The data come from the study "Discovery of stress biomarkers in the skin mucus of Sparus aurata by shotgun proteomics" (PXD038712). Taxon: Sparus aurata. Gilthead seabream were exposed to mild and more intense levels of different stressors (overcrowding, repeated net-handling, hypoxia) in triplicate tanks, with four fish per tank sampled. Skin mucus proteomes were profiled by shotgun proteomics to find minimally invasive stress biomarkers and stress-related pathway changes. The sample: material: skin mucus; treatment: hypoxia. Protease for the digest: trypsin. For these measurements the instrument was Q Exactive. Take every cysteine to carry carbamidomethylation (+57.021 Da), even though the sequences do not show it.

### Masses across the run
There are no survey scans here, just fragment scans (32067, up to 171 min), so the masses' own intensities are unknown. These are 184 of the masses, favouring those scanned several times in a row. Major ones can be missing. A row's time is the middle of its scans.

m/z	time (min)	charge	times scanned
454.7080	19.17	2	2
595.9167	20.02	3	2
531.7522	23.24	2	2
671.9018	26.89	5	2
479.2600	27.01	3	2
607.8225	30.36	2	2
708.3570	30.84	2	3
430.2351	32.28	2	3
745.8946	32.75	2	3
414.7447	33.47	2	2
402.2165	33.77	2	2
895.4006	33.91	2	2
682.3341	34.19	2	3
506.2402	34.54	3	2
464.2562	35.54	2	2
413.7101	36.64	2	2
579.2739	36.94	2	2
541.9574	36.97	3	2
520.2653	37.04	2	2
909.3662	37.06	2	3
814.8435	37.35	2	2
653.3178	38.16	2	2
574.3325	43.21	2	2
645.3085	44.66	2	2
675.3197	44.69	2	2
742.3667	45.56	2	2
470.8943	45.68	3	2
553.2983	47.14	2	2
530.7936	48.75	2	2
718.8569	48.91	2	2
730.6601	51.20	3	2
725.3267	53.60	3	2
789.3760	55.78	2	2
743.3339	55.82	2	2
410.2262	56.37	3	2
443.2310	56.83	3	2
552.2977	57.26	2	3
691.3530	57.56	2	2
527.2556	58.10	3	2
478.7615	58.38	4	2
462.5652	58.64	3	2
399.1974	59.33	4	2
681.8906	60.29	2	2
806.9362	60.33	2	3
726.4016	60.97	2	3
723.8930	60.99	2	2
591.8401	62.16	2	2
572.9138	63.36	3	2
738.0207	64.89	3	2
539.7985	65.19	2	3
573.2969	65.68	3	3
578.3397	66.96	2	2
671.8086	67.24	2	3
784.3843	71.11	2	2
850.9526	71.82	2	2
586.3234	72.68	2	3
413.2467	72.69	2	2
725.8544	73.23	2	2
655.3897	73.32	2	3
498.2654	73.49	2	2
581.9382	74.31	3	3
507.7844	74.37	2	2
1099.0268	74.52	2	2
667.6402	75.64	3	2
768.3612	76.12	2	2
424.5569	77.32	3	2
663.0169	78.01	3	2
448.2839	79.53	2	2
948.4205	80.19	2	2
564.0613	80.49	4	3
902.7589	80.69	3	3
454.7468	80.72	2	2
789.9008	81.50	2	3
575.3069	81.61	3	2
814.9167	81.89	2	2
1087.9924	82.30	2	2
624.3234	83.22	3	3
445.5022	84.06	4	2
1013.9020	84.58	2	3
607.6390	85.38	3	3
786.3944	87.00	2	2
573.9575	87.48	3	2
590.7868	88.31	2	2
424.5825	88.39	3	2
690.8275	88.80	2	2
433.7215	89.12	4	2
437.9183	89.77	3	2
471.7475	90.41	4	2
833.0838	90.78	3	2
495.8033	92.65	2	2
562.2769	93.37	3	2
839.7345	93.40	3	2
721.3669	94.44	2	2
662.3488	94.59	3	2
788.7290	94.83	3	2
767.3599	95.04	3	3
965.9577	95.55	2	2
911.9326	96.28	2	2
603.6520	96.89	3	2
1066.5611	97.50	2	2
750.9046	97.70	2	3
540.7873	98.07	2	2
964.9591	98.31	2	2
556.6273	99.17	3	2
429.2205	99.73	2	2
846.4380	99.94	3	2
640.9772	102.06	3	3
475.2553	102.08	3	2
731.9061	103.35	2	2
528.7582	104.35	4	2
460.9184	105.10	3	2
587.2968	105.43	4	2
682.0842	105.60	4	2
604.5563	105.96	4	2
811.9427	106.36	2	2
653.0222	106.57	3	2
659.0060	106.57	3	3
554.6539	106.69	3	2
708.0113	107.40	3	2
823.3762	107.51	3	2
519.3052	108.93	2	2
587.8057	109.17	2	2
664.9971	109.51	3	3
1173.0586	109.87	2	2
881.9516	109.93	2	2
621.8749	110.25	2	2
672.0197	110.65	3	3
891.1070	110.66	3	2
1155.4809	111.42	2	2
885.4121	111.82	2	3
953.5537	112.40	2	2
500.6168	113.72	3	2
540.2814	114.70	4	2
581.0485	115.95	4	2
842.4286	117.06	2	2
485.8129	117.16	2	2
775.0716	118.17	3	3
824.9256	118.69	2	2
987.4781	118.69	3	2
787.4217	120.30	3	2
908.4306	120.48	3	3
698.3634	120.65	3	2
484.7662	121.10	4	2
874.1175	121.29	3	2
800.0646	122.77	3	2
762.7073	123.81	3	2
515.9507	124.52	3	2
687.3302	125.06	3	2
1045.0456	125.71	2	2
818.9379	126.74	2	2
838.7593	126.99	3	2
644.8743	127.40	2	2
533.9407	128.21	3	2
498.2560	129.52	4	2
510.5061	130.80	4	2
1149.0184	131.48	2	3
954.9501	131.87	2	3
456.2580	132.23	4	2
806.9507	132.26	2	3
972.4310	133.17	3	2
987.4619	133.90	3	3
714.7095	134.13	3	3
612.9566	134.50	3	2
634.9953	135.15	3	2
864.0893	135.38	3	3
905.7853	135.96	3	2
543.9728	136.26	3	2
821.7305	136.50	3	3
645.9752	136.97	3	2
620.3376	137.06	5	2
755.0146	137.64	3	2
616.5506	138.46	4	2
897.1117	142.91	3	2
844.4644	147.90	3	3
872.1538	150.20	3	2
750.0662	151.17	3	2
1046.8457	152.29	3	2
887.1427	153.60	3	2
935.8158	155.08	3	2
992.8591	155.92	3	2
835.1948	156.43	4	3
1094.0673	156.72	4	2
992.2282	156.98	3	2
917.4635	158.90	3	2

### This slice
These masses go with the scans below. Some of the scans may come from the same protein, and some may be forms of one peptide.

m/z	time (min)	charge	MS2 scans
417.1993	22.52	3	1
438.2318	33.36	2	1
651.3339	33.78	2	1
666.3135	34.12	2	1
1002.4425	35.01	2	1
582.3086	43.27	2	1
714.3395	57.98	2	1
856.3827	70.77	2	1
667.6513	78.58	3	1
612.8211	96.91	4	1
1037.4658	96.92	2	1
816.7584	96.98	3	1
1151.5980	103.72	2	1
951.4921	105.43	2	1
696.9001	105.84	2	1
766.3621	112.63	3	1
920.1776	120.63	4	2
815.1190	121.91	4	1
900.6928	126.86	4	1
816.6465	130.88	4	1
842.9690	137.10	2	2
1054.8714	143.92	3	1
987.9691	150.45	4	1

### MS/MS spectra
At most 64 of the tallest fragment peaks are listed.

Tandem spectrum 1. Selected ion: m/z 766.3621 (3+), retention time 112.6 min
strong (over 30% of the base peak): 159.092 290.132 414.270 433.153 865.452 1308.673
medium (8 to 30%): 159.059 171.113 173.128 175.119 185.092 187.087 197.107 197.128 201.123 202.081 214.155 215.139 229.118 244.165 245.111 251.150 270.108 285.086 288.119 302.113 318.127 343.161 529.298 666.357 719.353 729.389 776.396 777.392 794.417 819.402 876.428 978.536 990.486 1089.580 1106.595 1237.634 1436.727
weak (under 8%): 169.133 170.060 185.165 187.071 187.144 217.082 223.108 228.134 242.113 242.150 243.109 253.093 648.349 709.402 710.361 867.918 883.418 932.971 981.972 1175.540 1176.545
Annotated peaks: a2 at 290.132; y8 at 865.452; Imm-W at 159.092; b3 at 433.153; y4 at 414.270; y12 at 1308.673; b2 at 318.127; y9 at 978.536; y11 at 1237.634; y6 at 666.357; int DL-CO at 201.123; int WD at 302.113; y10 at 1106.595; y5 at 529.298; int DL at 229.118; y7 at 794.417; y18++ at 990.486; y7-NH3 at 777.392; y16++ at 876.428; y15++ at 819.402; int DGP at 270.108; int NS at 202.081; int QI-CO at 214.155; int DLN at 343.161; y13 at 1436.727; y18-NH3++ at 981.972; int NQ at 243.109; y13-NH3++ at 710.361; int LN at 228.134; y16-NH3++ at 867.918; int HD at 253.093; int QI at 242.150; y17++ at 932.971; y6-H2O at 648.349
Ranking:
- MWDLNSNQAMQIAQHDGPIK | almost certain, 99%
Source protein: Rae1 protein homolog (RAE1, A0A671TL94)

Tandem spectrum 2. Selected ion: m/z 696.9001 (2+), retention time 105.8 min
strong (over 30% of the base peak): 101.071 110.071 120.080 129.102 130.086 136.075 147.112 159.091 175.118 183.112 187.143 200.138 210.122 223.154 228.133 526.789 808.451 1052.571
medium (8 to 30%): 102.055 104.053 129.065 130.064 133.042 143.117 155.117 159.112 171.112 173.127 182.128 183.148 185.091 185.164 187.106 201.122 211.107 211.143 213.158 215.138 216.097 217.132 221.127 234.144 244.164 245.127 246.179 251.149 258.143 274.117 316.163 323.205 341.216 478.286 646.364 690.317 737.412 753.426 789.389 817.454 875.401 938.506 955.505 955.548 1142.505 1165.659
Annotated peaks: a2 at 200.138; b2 at 228.133; y9 at 1052.571; y1-H2O at 129.102; y1 at 147.112; Imm-F at 120.080; int TV-H2O at 183.112; a1 at 101.071; Imm-Y at 136.075; b2-H2O at 210.122; y1-NH3 at 130.086; y7 at 808.451; y9++ at 526.789; b3-H2O at 323.205; int PF-CO at 217.132; b3 at 341.216; y10 at 1165.659; int PFA at 316.163; int PF at 245.127; int TV at 201.122; y6 at 737.412; int TV-CO at 173.127; b2-NH3 at 211.107; int LP-CO at 183.148; int VL at 213.158; y2 at 246.179; int VL-CO at 185.164; int LP at 211.143
Ranking:
- QVLPFAYQTVVK | almost certain, 99%
Source protein: 5'-3' exoribonuclease 1 (XRN1, A0A671WIT7)

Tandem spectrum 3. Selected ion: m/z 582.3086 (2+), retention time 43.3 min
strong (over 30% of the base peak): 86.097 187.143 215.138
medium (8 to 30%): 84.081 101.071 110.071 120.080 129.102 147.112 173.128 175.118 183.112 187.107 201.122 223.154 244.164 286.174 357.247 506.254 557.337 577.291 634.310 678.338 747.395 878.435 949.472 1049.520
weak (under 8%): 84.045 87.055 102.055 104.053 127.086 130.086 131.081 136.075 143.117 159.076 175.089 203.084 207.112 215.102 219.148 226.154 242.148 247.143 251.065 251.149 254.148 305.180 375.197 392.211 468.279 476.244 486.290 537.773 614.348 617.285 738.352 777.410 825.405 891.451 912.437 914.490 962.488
Annotated peaks: a2 at 187.143; Imm-L/I at 86.097; b2 at 215.138; y9 at 949.472; b3 at 286.174; y7 at 747.395; y8 at 878.435; y6 at 634.310; y1 at 147.112; y1-H2O at 129.102; y2-NH3 at 201.122; Imm-Q at 101.071; Imm-K-NH3 at 84.081; y5 at 506.254; Imm-Q-NH3 at 84.045; y4 at 392.211; int AM at 203.084; int AM-CO at 175.089; y6-NH3 at 617.285; y1-NH3 at 130.086; int SA-CO at 131.081; int SA at 159.076; Imm-N at 87.055; y3 at 305.180; Imm-M at 104.053; int LQ at 242.148
Ranking:
- TLAMLQNSSAK | almost certain, 99%
Source protein: IQ motif containing GTPase activating protein 1 (IQGAP1, A0A671W1W4)

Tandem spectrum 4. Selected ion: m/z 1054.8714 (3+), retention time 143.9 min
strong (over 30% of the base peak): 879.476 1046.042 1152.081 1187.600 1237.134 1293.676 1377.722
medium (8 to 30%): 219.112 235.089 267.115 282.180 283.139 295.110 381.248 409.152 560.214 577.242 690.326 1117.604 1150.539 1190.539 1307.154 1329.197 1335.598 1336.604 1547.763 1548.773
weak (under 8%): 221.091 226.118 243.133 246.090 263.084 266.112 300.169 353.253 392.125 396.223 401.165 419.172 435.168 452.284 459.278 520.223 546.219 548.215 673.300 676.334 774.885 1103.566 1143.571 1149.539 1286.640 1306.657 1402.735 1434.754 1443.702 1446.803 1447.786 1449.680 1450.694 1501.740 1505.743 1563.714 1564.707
Annotated peaks: y23++ at 1237.134; y21++ at 1152.081; y22++ at 1187.600; y26++ at 1377.722; y19++ at 1046.042; y24++ at 1293.676; y16++ at 879.476; a2 at 267.115; int PAI at 282.180; int NPA at 283.139; b2 at 295.110; b3 at 409.152; int AF at 219.112; b5-NH3 at 560.214; y25++ at 1329.197; b5 at 577.242; b6 at 690.326; int PAIV at 381.248; int NPAI at 396.223; b6-NH3 at 673.300; b3-NH3 at 392.125; y12-NH3 at 1286.640; y27++ at 1434.754; int MN at 246.090; int IE at 243.133; int PAIVA at 452.284; int PDAFD at 546.219; y3 at 459.278; y13 at 1402.735
Ranking:
- YMNPAIVAPDAFDIIEVSAGGQLTTEQRR | highly likely, 90%
Source protein: IQ motif containing GTPase activating protein 1 (IQGAP1, A0A671W1W4)

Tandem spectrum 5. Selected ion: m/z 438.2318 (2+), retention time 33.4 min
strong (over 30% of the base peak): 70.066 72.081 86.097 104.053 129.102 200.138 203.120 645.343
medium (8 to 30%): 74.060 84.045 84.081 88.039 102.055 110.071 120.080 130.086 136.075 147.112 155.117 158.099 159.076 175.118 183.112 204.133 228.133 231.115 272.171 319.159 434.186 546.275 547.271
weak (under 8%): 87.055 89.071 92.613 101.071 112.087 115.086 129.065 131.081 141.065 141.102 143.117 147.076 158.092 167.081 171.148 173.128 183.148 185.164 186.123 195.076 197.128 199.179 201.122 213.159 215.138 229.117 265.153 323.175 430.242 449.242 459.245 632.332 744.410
Annotated peaks: a2 at 203.120; Imm-V at 72.081; y5 at 645.343; Imm-M at 104.053; y1 at 175.118; Imm-H at 110.071; y4 at 546.275; b2 at 231.115; Imm-F at 120.080; y6 at 744.410; Imm-R-NH3 at 112.087; y1-NH3 at 158.092; y3 at 459.245; y5++ at 323.175
Ranking:
- MVVSFHR | highly likely, 95%
Source protein: IQ motif containing GTPase activating protein 1 (IQGAP1, A0A671W1W4)

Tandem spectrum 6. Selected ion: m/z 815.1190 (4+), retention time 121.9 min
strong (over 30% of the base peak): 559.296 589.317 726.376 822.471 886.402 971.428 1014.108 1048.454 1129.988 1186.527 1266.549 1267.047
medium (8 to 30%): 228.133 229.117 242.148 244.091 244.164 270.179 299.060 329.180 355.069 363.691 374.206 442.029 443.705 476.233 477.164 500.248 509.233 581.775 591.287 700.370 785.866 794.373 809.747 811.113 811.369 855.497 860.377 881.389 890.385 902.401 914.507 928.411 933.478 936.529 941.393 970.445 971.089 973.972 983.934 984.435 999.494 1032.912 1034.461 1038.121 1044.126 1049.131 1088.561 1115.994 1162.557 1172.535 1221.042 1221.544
Annotated peaks: b17++ at 1048.454; b20++ 13C at 1267.047; b18++ at 1129.988; y6 at 726.376; y7 at 886.402; b24+++ at 1014.108; b23+++ 13C at 971.428; b19++ at 1186.527; b20++ at 1266.549; y5 at 589.317; b15++ at 902.401; y9++ at 581.775; b16++ 13C at 984.435; y8 at 999.494; y6++ at 363.691; y7++ at 443.705; b16++ at 983.934; y9 at 1162.557; b21+++ at 890.385; y4 at 476.233; b23+++ at 971.089; y3-H2O at 329.180; y15-NH3++ at 941.393; y8++ at 500.248; y12+++ at 509.233
Ranking:
- LTAEEMDERRQQNMAYEYLCHLEEAK | highly likely, 90%
Source protein: IQ motif containing GTPase activating protein 1 (IQGAP1, A0A671W1W4)

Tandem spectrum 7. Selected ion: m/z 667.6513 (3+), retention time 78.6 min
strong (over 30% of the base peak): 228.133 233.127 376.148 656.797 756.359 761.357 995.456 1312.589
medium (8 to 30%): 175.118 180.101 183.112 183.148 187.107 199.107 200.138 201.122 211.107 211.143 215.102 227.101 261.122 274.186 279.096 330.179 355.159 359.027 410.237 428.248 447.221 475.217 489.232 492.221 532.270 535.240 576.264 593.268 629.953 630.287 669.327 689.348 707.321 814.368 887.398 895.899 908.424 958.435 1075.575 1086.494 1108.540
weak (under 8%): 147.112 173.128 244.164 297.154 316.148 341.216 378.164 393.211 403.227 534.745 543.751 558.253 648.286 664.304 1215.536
Annotated peaks: y11++ at 656.797; y11 at 1312.589; int PYD at 376.148; y6 at 756.359; y12++ at 707.321; y7 at 887.398; y8 at 958.435; y2 at 274.186; a2 at 183.148; b2 at 211.143; y1 at 175.118; y16+++ 13C at 630.287; y5 at 669.327; int PEQ at 355.159; y9 at 1086.494; y4 at 532.270; y14++ at 814.368; int PYDV at 475.217; y16+++ at 629.953; int PYDVT at 576.264; b4 at 489.232; y15++ at 895.899; y9-NH3++ at 535.240; b6 at 689.348; int YDV at 378.164; y3 at 403.227; y10 at 1215.536; y11-NH3++ at 648.286; y9++ at 543.751; int DVT at 316.148; y9-H2O++ at 534.745
Ranking:
- LPYDVTPEQAMSHEEVR | almost certain, 99%
Source protein: IQ motif containing GTPase activating protein 1 (IQGAP1, A0A671W1W4)
Likely interfering peptide: LNISFPATGCQK (2+), giving y1 at 147.112; b2 at 228.133; b3 at 341.216; b4 at 428.248; y4 at 492.221; y5 at 593.268; y6 at 664.304; y7 at 761.357; y8 at 908.424; y9 at 995.456; y10 at 1108.540

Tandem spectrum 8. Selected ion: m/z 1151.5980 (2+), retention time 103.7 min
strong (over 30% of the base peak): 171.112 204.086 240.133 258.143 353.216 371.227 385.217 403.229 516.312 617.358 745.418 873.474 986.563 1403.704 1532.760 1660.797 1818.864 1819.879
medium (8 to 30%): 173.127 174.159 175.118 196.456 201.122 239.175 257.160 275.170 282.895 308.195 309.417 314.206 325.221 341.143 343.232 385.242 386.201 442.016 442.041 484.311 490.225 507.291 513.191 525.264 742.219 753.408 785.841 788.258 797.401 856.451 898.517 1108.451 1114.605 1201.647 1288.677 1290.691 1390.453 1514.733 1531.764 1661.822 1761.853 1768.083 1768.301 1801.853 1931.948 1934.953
Annotated peaks: b4-H2O at 353.216; b3 at 258.143; y5 at 617.358; y16 13C at 1819.879; b3-H2O at 240.133; y16 at 1818.864; y7 at 873.474; b2 at 171.112; y6 at 745.418; y14 at 1660.797; y4 at 516.312; b4 at 371.227; y8 at 986.563; y3-H2O at 385.217; y13 13C at 1532.760; y12 at 1403.704; y3 at 403.229; y10 at 1201.647; int SL at 201.122; y15 at 1761.853; y7-NH3 at 856.451; y11 at 1288.677; y16-NH3 at 1801.853; a4 at 343.232; y2 at 275.170; y2-H2O at 257.160; y13-NH3 at 1514.733; y3-NH3 at 386.201; y13 at 1531.764; int SL-CO at 173.127; int SLL at 314.206; int LLGT at 385.242; b5 at 484.311; y17 at 1931.948; y9 at 1114.605; b8-H2O at 753.408
Ranking:
- AVSLLGTEQDSSQLQQTLQQK | almost certain, 99%
Source protein: Syntaxin-7 (STX7, A0A671YGJ0)

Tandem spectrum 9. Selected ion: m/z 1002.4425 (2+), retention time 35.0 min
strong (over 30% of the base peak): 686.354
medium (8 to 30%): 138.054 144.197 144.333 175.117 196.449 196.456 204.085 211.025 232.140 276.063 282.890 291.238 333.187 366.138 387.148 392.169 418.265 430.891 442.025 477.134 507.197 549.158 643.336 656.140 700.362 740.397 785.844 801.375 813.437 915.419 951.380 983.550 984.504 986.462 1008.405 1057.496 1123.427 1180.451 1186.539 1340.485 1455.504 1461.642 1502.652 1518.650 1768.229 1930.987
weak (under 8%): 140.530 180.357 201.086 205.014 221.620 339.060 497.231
Annotated peaks: y7 at 686.354; y11 at 1057.496; y9 at 915.419; y10 at 986.462; y16 at 1518.650; y12 at 1186.539; y2 at 232.140; y8 at 801.375; y15 at 1461.642; y1 at 175.117; y3 at 333.187; int GAEE at 387.148
Ranking:
- VGAEEGGSMEAANDPGQATGR | almost certain, 99%
Source protein: Arkadia (rnf111) N-terminal like PKA signaling regulator 2n (ARK2N, A0A671TM29)

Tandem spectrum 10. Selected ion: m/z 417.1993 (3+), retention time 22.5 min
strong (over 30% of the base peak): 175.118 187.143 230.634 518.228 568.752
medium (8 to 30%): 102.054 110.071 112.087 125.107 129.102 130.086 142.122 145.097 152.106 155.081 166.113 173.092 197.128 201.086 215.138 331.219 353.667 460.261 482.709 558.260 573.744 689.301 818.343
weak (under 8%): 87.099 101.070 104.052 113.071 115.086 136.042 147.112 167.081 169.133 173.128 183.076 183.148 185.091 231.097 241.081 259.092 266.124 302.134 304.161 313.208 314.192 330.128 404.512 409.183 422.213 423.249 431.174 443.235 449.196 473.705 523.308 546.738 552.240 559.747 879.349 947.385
Annotated peaks: y8++ at 518.228; y9++ at 568.752; y1 at 175.118; y3++ at 230.634; a2 at 187.143; int TA at 173.092; int TA-CO at 145.097; y7++ at 482.709; int AE at 201.086; Imm-E at 102.054; b2 at 215.138; y5++ at 353.667; y2 at 331.219; Imm-R-NH3 at 112.087; y3 at 460.261; b2-H2O at 197.128; y4-NH3 at 558.260; y6-NH3 at 818.343; y5-NH3 at 689.301; int TA-H2O at 155.081; y2++ at 166.113; y9-H2O++ at 559.747; Imm-M at 104.052; y7-H2O++ at 473.705; y3-NH3 at 443.235; y7-NH3 at 947.385; y6-H2O++ at 409.183; int AEE at 330.128; int EE at 259.092; int EE-CO at 231.097; int TAE at 302.134; y2-NH3 at 314.192; int TAEE at 431.174; int AE-H2O at 183.076; int EE-H2O at 241.081; y2-H2O at 313.208
Ranking:
- LTAEEMDERR | almost certain, 99%
Source protein: IQ motif containing GTPase activating protein 1 (IQGAP1, A0A671W1W4)

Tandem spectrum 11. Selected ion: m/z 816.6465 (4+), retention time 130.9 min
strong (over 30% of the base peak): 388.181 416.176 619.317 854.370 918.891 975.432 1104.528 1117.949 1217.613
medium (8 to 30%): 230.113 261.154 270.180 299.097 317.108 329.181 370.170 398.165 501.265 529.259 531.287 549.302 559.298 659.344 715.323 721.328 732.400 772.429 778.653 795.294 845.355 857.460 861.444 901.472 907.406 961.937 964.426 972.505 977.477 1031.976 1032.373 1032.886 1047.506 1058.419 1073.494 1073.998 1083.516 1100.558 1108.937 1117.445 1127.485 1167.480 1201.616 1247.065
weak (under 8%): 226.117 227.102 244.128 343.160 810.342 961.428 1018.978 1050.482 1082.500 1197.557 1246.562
Annotated peaks: b15++ at 918.891; b16++ at 975.432; b14++ at 854.370; b17++ at 1031.976; y9 at 972.505; y5 at 531.287; y8 at 901.472; y6 at 659.344; b21++ 13C at 1247.065; y7 at 772.429; b18-H2O++ 13C at 1073.998; b7 at 845.355; y2 at 261.154; y11 at 1201.616; b12++ at 715.323; y10 at 1100.558; b18-H2O++ at 1073.494; y2-NH3 at 244.128; b18++ at 1082.500; b21++ at 1246.562
Ranking:
- RQMENADAERDIYDELLTQAEIQGNVNK | highly likely, 90%
Source protein: IQ motif containing GTPase activating protein 1 (IQGAP1, A0A671W1W4)

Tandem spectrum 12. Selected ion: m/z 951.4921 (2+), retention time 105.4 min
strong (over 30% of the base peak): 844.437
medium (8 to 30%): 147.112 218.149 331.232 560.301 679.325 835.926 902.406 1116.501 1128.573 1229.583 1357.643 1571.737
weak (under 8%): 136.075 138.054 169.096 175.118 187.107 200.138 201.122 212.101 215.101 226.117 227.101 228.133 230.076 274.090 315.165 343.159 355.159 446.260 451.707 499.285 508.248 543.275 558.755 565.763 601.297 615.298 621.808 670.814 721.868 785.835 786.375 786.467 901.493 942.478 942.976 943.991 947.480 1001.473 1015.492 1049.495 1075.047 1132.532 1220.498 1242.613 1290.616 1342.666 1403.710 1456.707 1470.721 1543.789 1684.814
Annotated peaks: y14++ at 844.437; y2 at 218.149; b13 at 1571.737; y1 at 147.112; y5 at 560.301; y3 at 331.232; y14-NH3++ at 835.926; b9 at 1116.501; b10 at 1229.583; int PQ at 226.117; y7 at 786.467; prec-NH3++ at 942.976; b13++ at 786.375; int IND at 343.159; b10++ at 615.298; b11 at 1342.666; Imm-Y at 136.075; y4 at 446.260; y2-H2O at 200.138; b14 at 1684.814; b2 at 215.101; y2-NH3 at 201.122; int ND at 230.076; y5-NH3 at 543.275; a2 at 187.107; prec-H2O++ at 942.478; int IN at 228.133; b12 at 1456.707; b8 at 1001.473; b9++ at 558.755; y8 at 901.493
Ranking:
- VDPQNRYQDLINDIAK | almost certain, 99%
Source protein: IQ motif containing GTPase activating protein 1 (IQGAP1, A0A671W1W4)

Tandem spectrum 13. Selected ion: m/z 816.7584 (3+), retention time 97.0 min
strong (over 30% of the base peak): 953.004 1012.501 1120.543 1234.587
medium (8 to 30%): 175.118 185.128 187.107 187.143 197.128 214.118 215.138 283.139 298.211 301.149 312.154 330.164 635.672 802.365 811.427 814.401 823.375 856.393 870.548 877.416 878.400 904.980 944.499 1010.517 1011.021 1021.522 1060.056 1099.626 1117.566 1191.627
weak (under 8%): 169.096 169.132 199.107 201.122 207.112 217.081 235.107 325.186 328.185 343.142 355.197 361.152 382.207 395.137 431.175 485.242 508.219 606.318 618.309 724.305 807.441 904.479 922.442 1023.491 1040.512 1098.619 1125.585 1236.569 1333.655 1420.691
Annotated peaks: y16++ at 953.004; y17++ 13C at 1011.021; y1 at 175.118; y13++ at 811.427; y17++ at 1010.517; b2 at 215.138; b3 at 330.164; a2 at 187.143; b3-H2O at 312.154; y16-NH3++ at 944.499; y19++ at 1117.566; b2-H2O at 197.128; y15++ 13C at 904.980; y18++ at 1060.056; y7 at 870.548; y15++ at 904.479; int TDVD at 431.175; int PSVA at 355.197
Ranking:
- LTDVDPSVAQHYHDILLEARR | highly likely, 90%
Source protein: IQ motif containing GTPase activating protein 1 (IQGAP1, A0A671W1W4)
Likely interfering peptide: VNSVNPTVVMTEMGR (2+), giving b2 at 214.118; b3 at 301.149; y6 at 724.305; y7 at 823.375; y8 at 922.442; y9 at 1023.491; y10 at 1120.543; y11 at 1234.587; y12 at 1333.655; y13 at 1420.691

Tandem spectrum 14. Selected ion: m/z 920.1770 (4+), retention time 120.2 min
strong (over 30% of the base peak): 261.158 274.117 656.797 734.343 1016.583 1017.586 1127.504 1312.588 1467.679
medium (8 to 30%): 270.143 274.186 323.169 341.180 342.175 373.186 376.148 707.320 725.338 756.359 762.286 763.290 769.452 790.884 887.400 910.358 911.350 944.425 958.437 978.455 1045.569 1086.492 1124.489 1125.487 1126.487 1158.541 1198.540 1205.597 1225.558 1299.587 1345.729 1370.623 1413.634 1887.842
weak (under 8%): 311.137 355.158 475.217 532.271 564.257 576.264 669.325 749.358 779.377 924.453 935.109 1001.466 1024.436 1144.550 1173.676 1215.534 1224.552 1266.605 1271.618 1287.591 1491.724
Against scan 7, this peptide measures about 1676.75 Da heavier. Shared peaks include that scan's y6, y7, y8, y9, y10, y11, y11++ and y12++.
Annotated peaks: b2 at 274.117; y11 at 1312.588; y11++ at 656.797; y16++ at 944.425; int PYD at 376.148; y12 at 1413.634; y8 at 958.437; y6 at 756.359; y2 at 274.186; y16 at 1887.842; y7 at 887.400; b3 at 373.186; y12++ at 707.320; y9 at 1086.492; int VNQ at 342.175; y10 at 1215.534; int PEQ at 355.158; y4 at 532.271; int PYDV at 475.217; y5 at 669.325; y25+++ at 935.109; int PYDVT at 576.264
Ranking:
- SWVNQMETQTGEASKLPYDVTPEQAMSHEEVR | highly likely, 90%
Source protein: IQ motif containing GTPase activating protein 1 (IQGAP1, A0A671W1W4)

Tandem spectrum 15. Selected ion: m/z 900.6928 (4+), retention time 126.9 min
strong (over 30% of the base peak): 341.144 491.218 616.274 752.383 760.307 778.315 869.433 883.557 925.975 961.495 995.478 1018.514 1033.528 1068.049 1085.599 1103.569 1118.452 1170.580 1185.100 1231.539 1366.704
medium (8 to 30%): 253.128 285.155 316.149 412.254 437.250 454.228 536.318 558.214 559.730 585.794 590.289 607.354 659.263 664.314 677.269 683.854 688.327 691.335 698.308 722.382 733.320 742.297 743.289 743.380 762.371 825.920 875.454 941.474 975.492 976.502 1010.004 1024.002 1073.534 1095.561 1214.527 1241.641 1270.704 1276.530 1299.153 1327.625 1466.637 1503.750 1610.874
Annotated peaks: y20++ at 1018.514; y14 at 1366.704; b11 at 1118.452; int PQD at 341.144; y18++ at 925.975; y22++ at 1103.569; y17++ at 869.433; b12 at 1231.539; y21++ at 1068.049; y23++ at 1185.100; y19++ at 961.495; b8 at 778.315; y5 at 491.218; b8-H2O at 760.307; y11 at 1033.528; y15++ at 752.383; y12 at 1170.580; y8 at 762.371; y7 at 691.335; y27+++ at 941.474; y14++ at 683.854; y10 at 976.502; y15-H2O++ at 743.380; y25++ at 1299.153; int AVN at 285.155; int PQDI at 454.228; y20-NH3++ at 1010.004; b6-H2O at 558.214; y15 at 1503.750; int PQDIYA at 688.327; y16++ at 825.920; y9 at 875.454; y6 at 590.289; b7 at 677.269; y12++ at 585.794; b7-H2O at 659.263; y24++ at 1241.641
Ranking:
- SN(+0.98)GTNTTTPQDIYAVNAISFHPVHGTLATVGSDGR | more likely than not, 80%
- SNGTN(+0.98)TTTPQDIYAVNAISFHPVHGTLATVGSDGR | less likely, 15%
These differ only in where the modification sits.
Source protein: Rae1 protein homolog (RAE1, A0A671TL94)

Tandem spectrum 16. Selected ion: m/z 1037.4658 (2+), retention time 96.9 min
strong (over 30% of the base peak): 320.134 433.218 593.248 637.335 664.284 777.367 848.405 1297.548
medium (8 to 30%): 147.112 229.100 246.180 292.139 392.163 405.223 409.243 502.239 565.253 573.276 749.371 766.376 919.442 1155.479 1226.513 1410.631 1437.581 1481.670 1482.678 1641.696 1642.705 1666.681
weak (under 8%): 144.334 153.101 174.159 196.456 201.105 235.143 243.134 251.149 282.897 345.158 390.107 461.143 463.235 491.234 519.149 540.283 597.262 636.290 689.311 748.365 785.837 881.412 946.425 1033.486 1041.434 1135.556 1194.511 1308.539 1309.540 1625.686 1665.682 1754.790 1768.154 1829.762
Annotated peaks: b3 at 320.134; b6 at 664.284; y5 at 637.335; b5 at 593.248; b4 at 433.218; b7 at 777.367; b8 at 848.405; y11 at 1297.548; a4 at 405.223; b13 at 1437.581; y10 at 1226.513; y14 13C at 1642.705; b9 at 919.442; y1 at 147.112; a3 at 292.139; int PMY at 392.163; y13 13C at 1482.678; y14 at 1641.696; a5 at 565.253; y12 at 1410.631; a7 at 749.371; y3 at 409.243; y9 at 1155.479; int PM at 229.100; y6 at 766.376; y2 at 246.180; y13 at 1481.670; b15 13C at 1666.681; b12 13C at 1309.540; b10 at 1033.486; b12 at 1308.539; y4 at 540.283; y8 at 1041.434; a6 at 636.290; int PM-CO at 201.105; b15 at 1665.682; y6-H2O at 748.365; int PMYV at 491.234; int LCA at 345.158; int HL at 251.149; y7 at 881.412; y15 at 1754.790; int ANCD at 461.143; int NCDE at 519.149; y16++ at 946.425; int NCD at 390.107; b11++ at 597.262
Ranking:
- (-17.03)-QAHLCALAANCDEPMYVK | almost certain, 99%
Source protein: 40S ribosomal protein S12 (RPS12, A0A671VSQ1)

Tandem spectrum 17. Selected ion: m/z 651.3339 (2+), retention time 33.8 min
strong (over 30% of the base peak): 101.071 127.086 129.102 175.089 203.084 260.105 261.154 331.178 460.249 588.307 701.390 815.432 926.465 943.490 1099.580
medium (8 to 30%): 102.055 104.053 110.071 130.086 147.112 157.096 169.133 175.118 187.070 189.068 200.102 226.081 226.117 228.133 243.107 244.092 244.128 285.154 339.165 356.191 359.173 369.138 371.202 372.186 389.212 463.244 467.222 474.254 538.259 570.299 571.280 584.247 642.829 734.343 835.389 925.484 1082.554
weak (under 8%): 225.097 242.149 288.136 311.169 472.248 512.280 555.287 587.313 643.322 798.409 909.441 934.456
Annotated peaks: b3 at 260.105; y1-H2O at 129.102; a2 at 175.089; b2 at 203.084; y4 at 460.249; y7 at 815.432; y8 at 943.490; a4 at 331.178; y8-NH3 at 926.465; y5 at 588.307; Imm-Q at 101.071; y10 at 1099.580; y2 at 261.154; y6 at 701.390; y5-NH3 at 571.280; y1 at 147.112; y3-NH3 at 372.186; int QNL at 356.191; y3 at 389.212; y3-H2O at 371.202; int QN at 243.107; b4 at 359.173; int GV at 157.096; int GVQ at 285.154; y1-NH3 at 130.086; int VQ at 228.133; Imm-M at 104.053; y10-NH3 at 1082.554; int MG at 189.068; y2-NH3 at 244.128; b6-NH3 at 584.247; int QA at 200.102; y7-NH3 at 798.409; int MGV at 288.136; int LQ at 242.149; y8++ at 472.248
Ranking:
- AMGVQNLQAQNK | almost certain, 99%
Source protein: IQ motif containing GTPase activating protein 1 (IQGAP1, A0A671W1W4)

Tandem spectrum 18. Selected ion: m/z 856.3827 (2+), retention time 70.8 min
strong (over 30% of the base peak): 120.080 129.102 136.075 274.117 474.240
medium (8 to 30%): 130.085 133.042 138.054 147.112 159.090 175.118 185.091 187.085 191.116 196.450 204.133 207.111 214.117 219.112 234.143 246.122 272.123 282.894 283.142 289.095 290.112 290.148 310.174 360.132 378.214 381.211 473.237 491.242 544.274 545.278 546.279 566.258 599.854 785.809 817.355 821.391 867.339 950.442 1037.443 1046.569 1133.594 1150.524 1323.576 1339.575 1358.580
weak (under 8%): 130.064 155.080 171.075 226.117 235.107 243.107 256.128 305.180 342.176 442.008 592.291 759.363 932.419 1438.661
Annotated peaks: b2 at 274.117; y1-H2O at 129.102; y1 at 147.112; a2 at 246.122; y9 at 950.442; y1-NH3 at 130.085; y2 at 234.143; y5-H2O at 473.237; y12 at 1339.575; y8 at 821.391; Imm-W at 159.090; y5 at 491.242; int VNQ at 342.176; y3 at 305.180; y9-H2O at 932.419; y6 at 592.291
Ranking:
- SWVNQM(+15.99)ETQTGEASK | almost certain, 99%
Source protein: IQ motif containing GTPase activating protein 1 (IQGAP1, A0A671W1W4)

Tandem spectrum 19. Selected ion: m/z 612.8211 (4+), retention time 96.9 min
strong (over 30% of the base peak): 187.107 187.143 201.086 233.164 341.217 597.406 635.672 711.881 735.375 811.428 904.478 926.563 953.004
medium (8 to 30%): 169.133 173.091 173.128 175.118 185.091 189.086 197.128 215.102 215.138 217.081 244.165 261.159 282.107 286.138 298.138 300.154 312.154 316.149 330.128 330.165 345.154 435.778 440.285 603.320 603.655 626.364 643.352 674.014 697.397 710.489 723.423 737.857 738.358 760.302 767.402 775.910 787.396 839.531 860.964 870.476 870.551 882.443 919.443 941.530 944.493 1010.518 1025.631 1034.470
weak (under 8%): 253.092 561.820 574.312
The same neutral mass as scan 13, at another charge and at about the same time. Recurring here: scan 13's b2, b3, y1, y7, y13++, y15++, y16++ and y17++.
Annotated peaks: y16++ at 953.004; y16+++ at 635.672; y13++ at 811.428; a2 at 187.143; y11++ at 711.881; y15++ at 904.478; y1 at 175.118; b2 at 215.138; y14++ at 860.964; y17++ at 1010.518; y12++ at 775.910; b3 at 330.165; y10++ at 643.352; b3-H2O at 312.154; y17+++ at 674.014; b2-H2O at 197.128; y15+++ 13C at 603.655; y7++ at 435.778; y16-NH3++ at 944.493; y15+++ at 603.320; int TDV-H2O at 298.138; int TDV at 316.149; y12-NH3++ at 767.402; int DVD at 330.128; y7 at 870.551; y14+++ at 574.312; y9++ at 561.820
Ranking:
- LTDVDPSVAQHYHDILLEARR | almost certain, 99%
Source protein: IQ motif containing GTPase activating protein 1 (IQGAP1, A0A671W1W4)
Likely interfering peptide: AEVSELPVIIR (2+), giving b2 at 201.086; b3 at 300.154; y5 at 597.406; y6 at 710.489; y7 at 839.531; y8 at 926.563; y9 at 1025.631

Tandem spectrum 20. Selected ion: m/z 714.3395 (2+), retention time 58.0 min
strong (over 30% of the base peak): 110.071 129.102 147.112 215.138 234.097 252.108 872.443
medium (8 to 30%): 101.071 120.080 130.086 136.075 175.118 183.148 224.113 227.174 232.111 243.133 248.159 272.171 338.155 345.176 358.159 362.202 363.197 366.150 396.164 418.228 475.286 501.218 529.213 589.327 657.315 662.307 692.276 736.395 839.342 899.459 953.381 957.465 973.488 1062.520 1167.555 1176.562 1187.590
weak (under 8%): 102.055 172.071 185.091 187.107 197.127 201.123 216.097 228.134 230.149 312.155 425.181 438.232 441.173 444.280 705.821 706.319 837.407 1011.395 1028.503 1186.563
Annotated peaks: Imm-H at 110.071; b3 at 252.108; y1-H2O at 129.102; b3-H2O at 234.097; y1 at 147.112; b4 at 366.150; y2 at 248.159; y3 at 362.202; b5 at 529.213; Imm-Y at 136.075; y7 at 899.459; y8 at 1062.520; y9 at 1176.562; Imm-F at 120.080; y1-NH3 at 130.086; y6 at 736.395; a3 at 224.113; y5 at 589.327; y3-NH3 at 345.176; b7 at 839.342; y4 at 475.286; y10++ at 657.315; b8 at 953.381; a5 at 501.218; b6 at 692.276; a4 at 338.155; int NL at 228.134; prec-NH3++ 13C at 706.319; int NT at 216.097; y2-H2O at 230.149; int YFN at 425.181; int NYY at 441.173; prec-NH3++ at 705.821
Ranking:
- GGHNYYFNLNTK | almost certain, 99%
Source protein: IQ motif containing GTPase activating protein 1 (IQGAP1, A0A671W1W4)

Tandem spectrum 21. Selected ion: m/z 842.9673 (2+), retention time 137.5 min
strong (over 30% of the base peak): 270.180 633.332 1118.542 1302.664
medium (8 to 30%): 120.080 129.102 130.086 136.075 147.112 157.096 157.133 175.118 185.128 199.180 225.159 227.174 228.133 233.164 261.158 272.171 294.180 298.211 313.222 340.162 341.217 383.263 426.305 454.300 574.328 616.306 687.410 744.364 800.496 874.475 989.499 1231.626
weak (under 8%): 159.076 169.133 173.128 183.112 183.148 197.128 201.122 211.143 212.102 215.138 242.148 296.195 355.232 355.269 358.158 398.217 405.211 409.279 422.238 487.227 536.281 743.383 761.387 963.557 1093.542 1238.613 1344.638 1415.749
Annotated peaks: y5 at 633.332; b3 at 270.180; y11 at 1302.664; y9 at 1118.542; Imm-F at 120.080; a2 at 129.102; y10 at 1231.626; b5 at 454.300; b2 at 157.096; int QPN at 340.162; y8 at 989.499; y6-NH3 at 744.364; y1 at 147.112; int LI-CO at 199.180; int IA at 185.128; y5-NH3 at 616.306; b4 at 383.263; int LI at 227.174; y7 at 874.475; a5 at 426.305; int IA-CO at 157.133; y1-NH3 at 130.086; int LIA at 298.211; y2 at 294.180; a4 at 355.269; int PNQF at 487.227; int PN at 212.102; y6 at 761.387; y3 at 422.238; y12 at 1415.749; int LQ at 242.148; y3-NH3 at 405.211; y4 at 536.281; int IED at 358.158
Ranking:
- GVLIAIEDLQPNQFK | almost certain, 99%
Source protein: IQ motif containing GTPase activating protein 1 (IQGAP1, A0A671W1W4)
Likely interfering peptide: FIHLLHSEDPDQQYLILNTAR (3+), giving y1 at 175.118; b2 at 261.158; b3 at 398.217; y5 at 574.328; y6 at 687.410; y7 at 800.496; y8 at 963.557

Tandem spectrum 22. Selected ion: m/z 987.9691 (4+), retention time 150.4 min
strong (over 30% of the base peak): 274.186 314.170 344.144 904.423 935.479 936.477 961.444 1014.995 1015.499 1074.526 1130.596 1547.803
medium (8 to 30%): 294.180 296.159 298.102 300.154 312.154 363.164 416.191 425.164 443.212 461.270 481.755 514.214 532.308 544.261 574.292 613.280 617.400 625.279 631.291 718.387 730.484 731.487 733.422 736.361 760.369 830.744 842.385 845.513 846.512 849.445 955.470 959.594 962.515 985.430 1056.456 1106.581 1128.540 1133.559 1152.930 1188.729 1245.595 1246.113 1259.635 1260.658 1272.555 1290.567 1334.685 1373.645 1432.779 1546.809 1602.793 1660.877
Annotated peaks: y9 at 961.444; y19++ 13C at 1015.499; b3 at 344.144; y19++ at 1014.995; y2 at 274.186; y10 at 1074.526; y8 at 904.423; y15 at 1602.793; b6-H2O at 613.280; b4 at 443.212; int PPT at 296.159; y6 at 760.369; int PPDD at 425.164; y5 at 574.292; b6 at 631.291; b5 at 544.261; int PGNF at 416.191; y12 at 1334.685; int PPDDSI at 625.279
Ranking:
- DVEVTSPPDDSISCLAFSPPTMPGNFLIGGSWANDVR | highly likely, 90%
Source protein: Rae1 protein homolog (RAE1, A0A671TL94)

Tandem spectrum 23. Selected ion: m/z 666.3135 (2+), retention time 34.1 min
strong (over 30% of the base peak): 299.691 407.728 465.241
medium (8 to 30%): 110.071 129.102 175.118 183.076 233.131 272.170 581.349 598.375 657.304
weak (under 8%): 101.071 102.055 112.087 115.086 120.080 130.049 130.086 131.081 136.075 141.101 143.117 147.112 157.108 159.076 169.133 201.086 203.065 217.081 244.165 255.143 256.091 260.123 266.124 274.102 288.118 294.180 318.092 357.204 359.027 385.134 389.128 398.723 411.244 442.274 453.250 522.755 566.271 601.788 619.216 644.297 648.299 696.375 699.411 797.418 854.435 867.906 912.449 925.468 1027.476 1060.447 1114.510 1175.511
Annotated peaks: y7++ at 407.728; y8++ at 465.241; prec-H2O++ at 657.304; y2 at 272.170; b2-H2O at 183.076; y1 at 175.118; y5-NH3 at 581.349; y5 at 598.375; b2 at 201.086; y11++ at 601.788; y3-NH3 at 411.244; y6-NH3 at 696.375; y7-NH3 at 797.418; y9-NH3 at 1027.476; y10++ at 566.271; b10 at 1060.447; Imm-R-NH3 at 112.087; a1 at 102.055; b3 at 288.118; y10-NH3 at 1114.510; y2-NH3 at 255.143; y8-NH3 at 912.449; int SDD at 318.092; y6++ at 357.204; int AS at 159.076; int ASDD at 389.128; a3 at 260.123; y9++ at 522.755; b4-H2O at 385.134; int AS-CO at 131.081; b1 at 130.049; int DT at 217.081; int ASD at 274.102; int ASD-H2O at 256.091; int SD at 203.065; b6 at 619.216; y7-H2O++ at 398.723; y1-H2O at 157.108
Ranking:
- (+42.01)-SASDDTDGLRPR | almost certain, 99%
Source protein: IQ motif containing GTPase activating protein 1 (IQGAP1, A0A671W1W4)

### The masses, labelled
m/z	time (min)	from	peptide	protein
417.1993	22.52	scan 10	LTAEEMDERR	IQGAP1
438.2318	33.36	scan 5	MVVSFHR	IQGAP1
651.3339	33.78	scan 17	AMGVQNLQAQNK	IQGAP1
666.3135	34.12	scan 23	(+42.01)-SASDDTDGLRPR	IQGAP1
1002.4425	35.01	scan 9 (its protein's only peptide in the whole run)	VGAEEGGSMEAANDPGQATGR	ARK2N (rests on one peptide)
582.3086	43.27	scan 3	TLAMLQNSSAK	IQGAP1
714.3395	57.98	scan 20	GGHNYYFNLNTK	IQGAP1
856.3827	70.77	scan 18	SWVNQM(+15.99)ETQTGEASK	IQGAP1
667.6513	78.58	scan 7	LPYDVTPEQAMSHEEVR	IQGAP1
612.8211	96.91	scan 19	LTDVDPSVAQHYHDILLEARR	IQGAP1
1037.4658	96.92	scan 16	(-17.03)-QAHLCALAANCDEPMYVK	RPS12
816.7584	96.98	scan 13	LTDVDPSVAQHYHDILLEARR	IQGAP1
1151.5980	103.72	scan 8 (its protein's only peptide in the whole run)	AVSLLGTEQDSSQLQQTLQQK	STX7 (rests on one peptide)
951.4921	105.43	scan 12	VDPQNRYQDLINDIAK	IQGAP1
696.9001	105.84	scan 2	QVLPFAYQTVVK	XRN1
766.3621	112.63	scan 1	MWDLNSNQAMQIAQHDGPIK	RAE1
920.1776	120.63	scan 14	SWVNQMETQTGEASKLPYDVTPEQAMSHEEVR	IQGAP1
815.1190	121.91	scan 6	LTAEEMDERRQQNMAYEYLCHLEEAK	IQGAP1
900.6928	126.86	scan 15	SN(+0.98)GTNTTTPQDIYAVNAISFHPVHGTLATVGSDGR (site uncertain)	RAE1
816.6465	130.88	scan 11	RQMENADAERDIYDELLTQAEIQGNVNK	IQGAP1
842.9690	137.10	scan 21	GVLIAIEDLQPNQFK	IQGAP1
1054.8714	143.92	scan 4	YMNPAIVAPDAFDIIEVSAGGQLTTEQRR	IQGAP1
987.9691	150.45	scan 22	DVEVTSPPDDSISCLAFSPPTMPGNFLIGGSWANDVR	RAE1

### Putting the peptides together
- Scans 1, 15 and 22: 3 peptides of Rae1 protein homolog (RAE1, A0A671TL94). These scans cover residues 31-67, 112-131 and 262-296 of its 368 residues.
- Scans 3, 4, 5, 6, 7, 10, 11, 12, 13, 14, 17, 18, 19, 20, 21 and 23: 15 peptides of IQ motif containing GTPase activating protein 1 (IQGAP1, A0A671W1W4). These scans cover residues 2-13, 24-49, 274-301, 329-340, 554-585, 689-700, 1051-1057, 1094-1125, 1192-1220, 1468-1483 and 1568-1582 of its 1653 residues.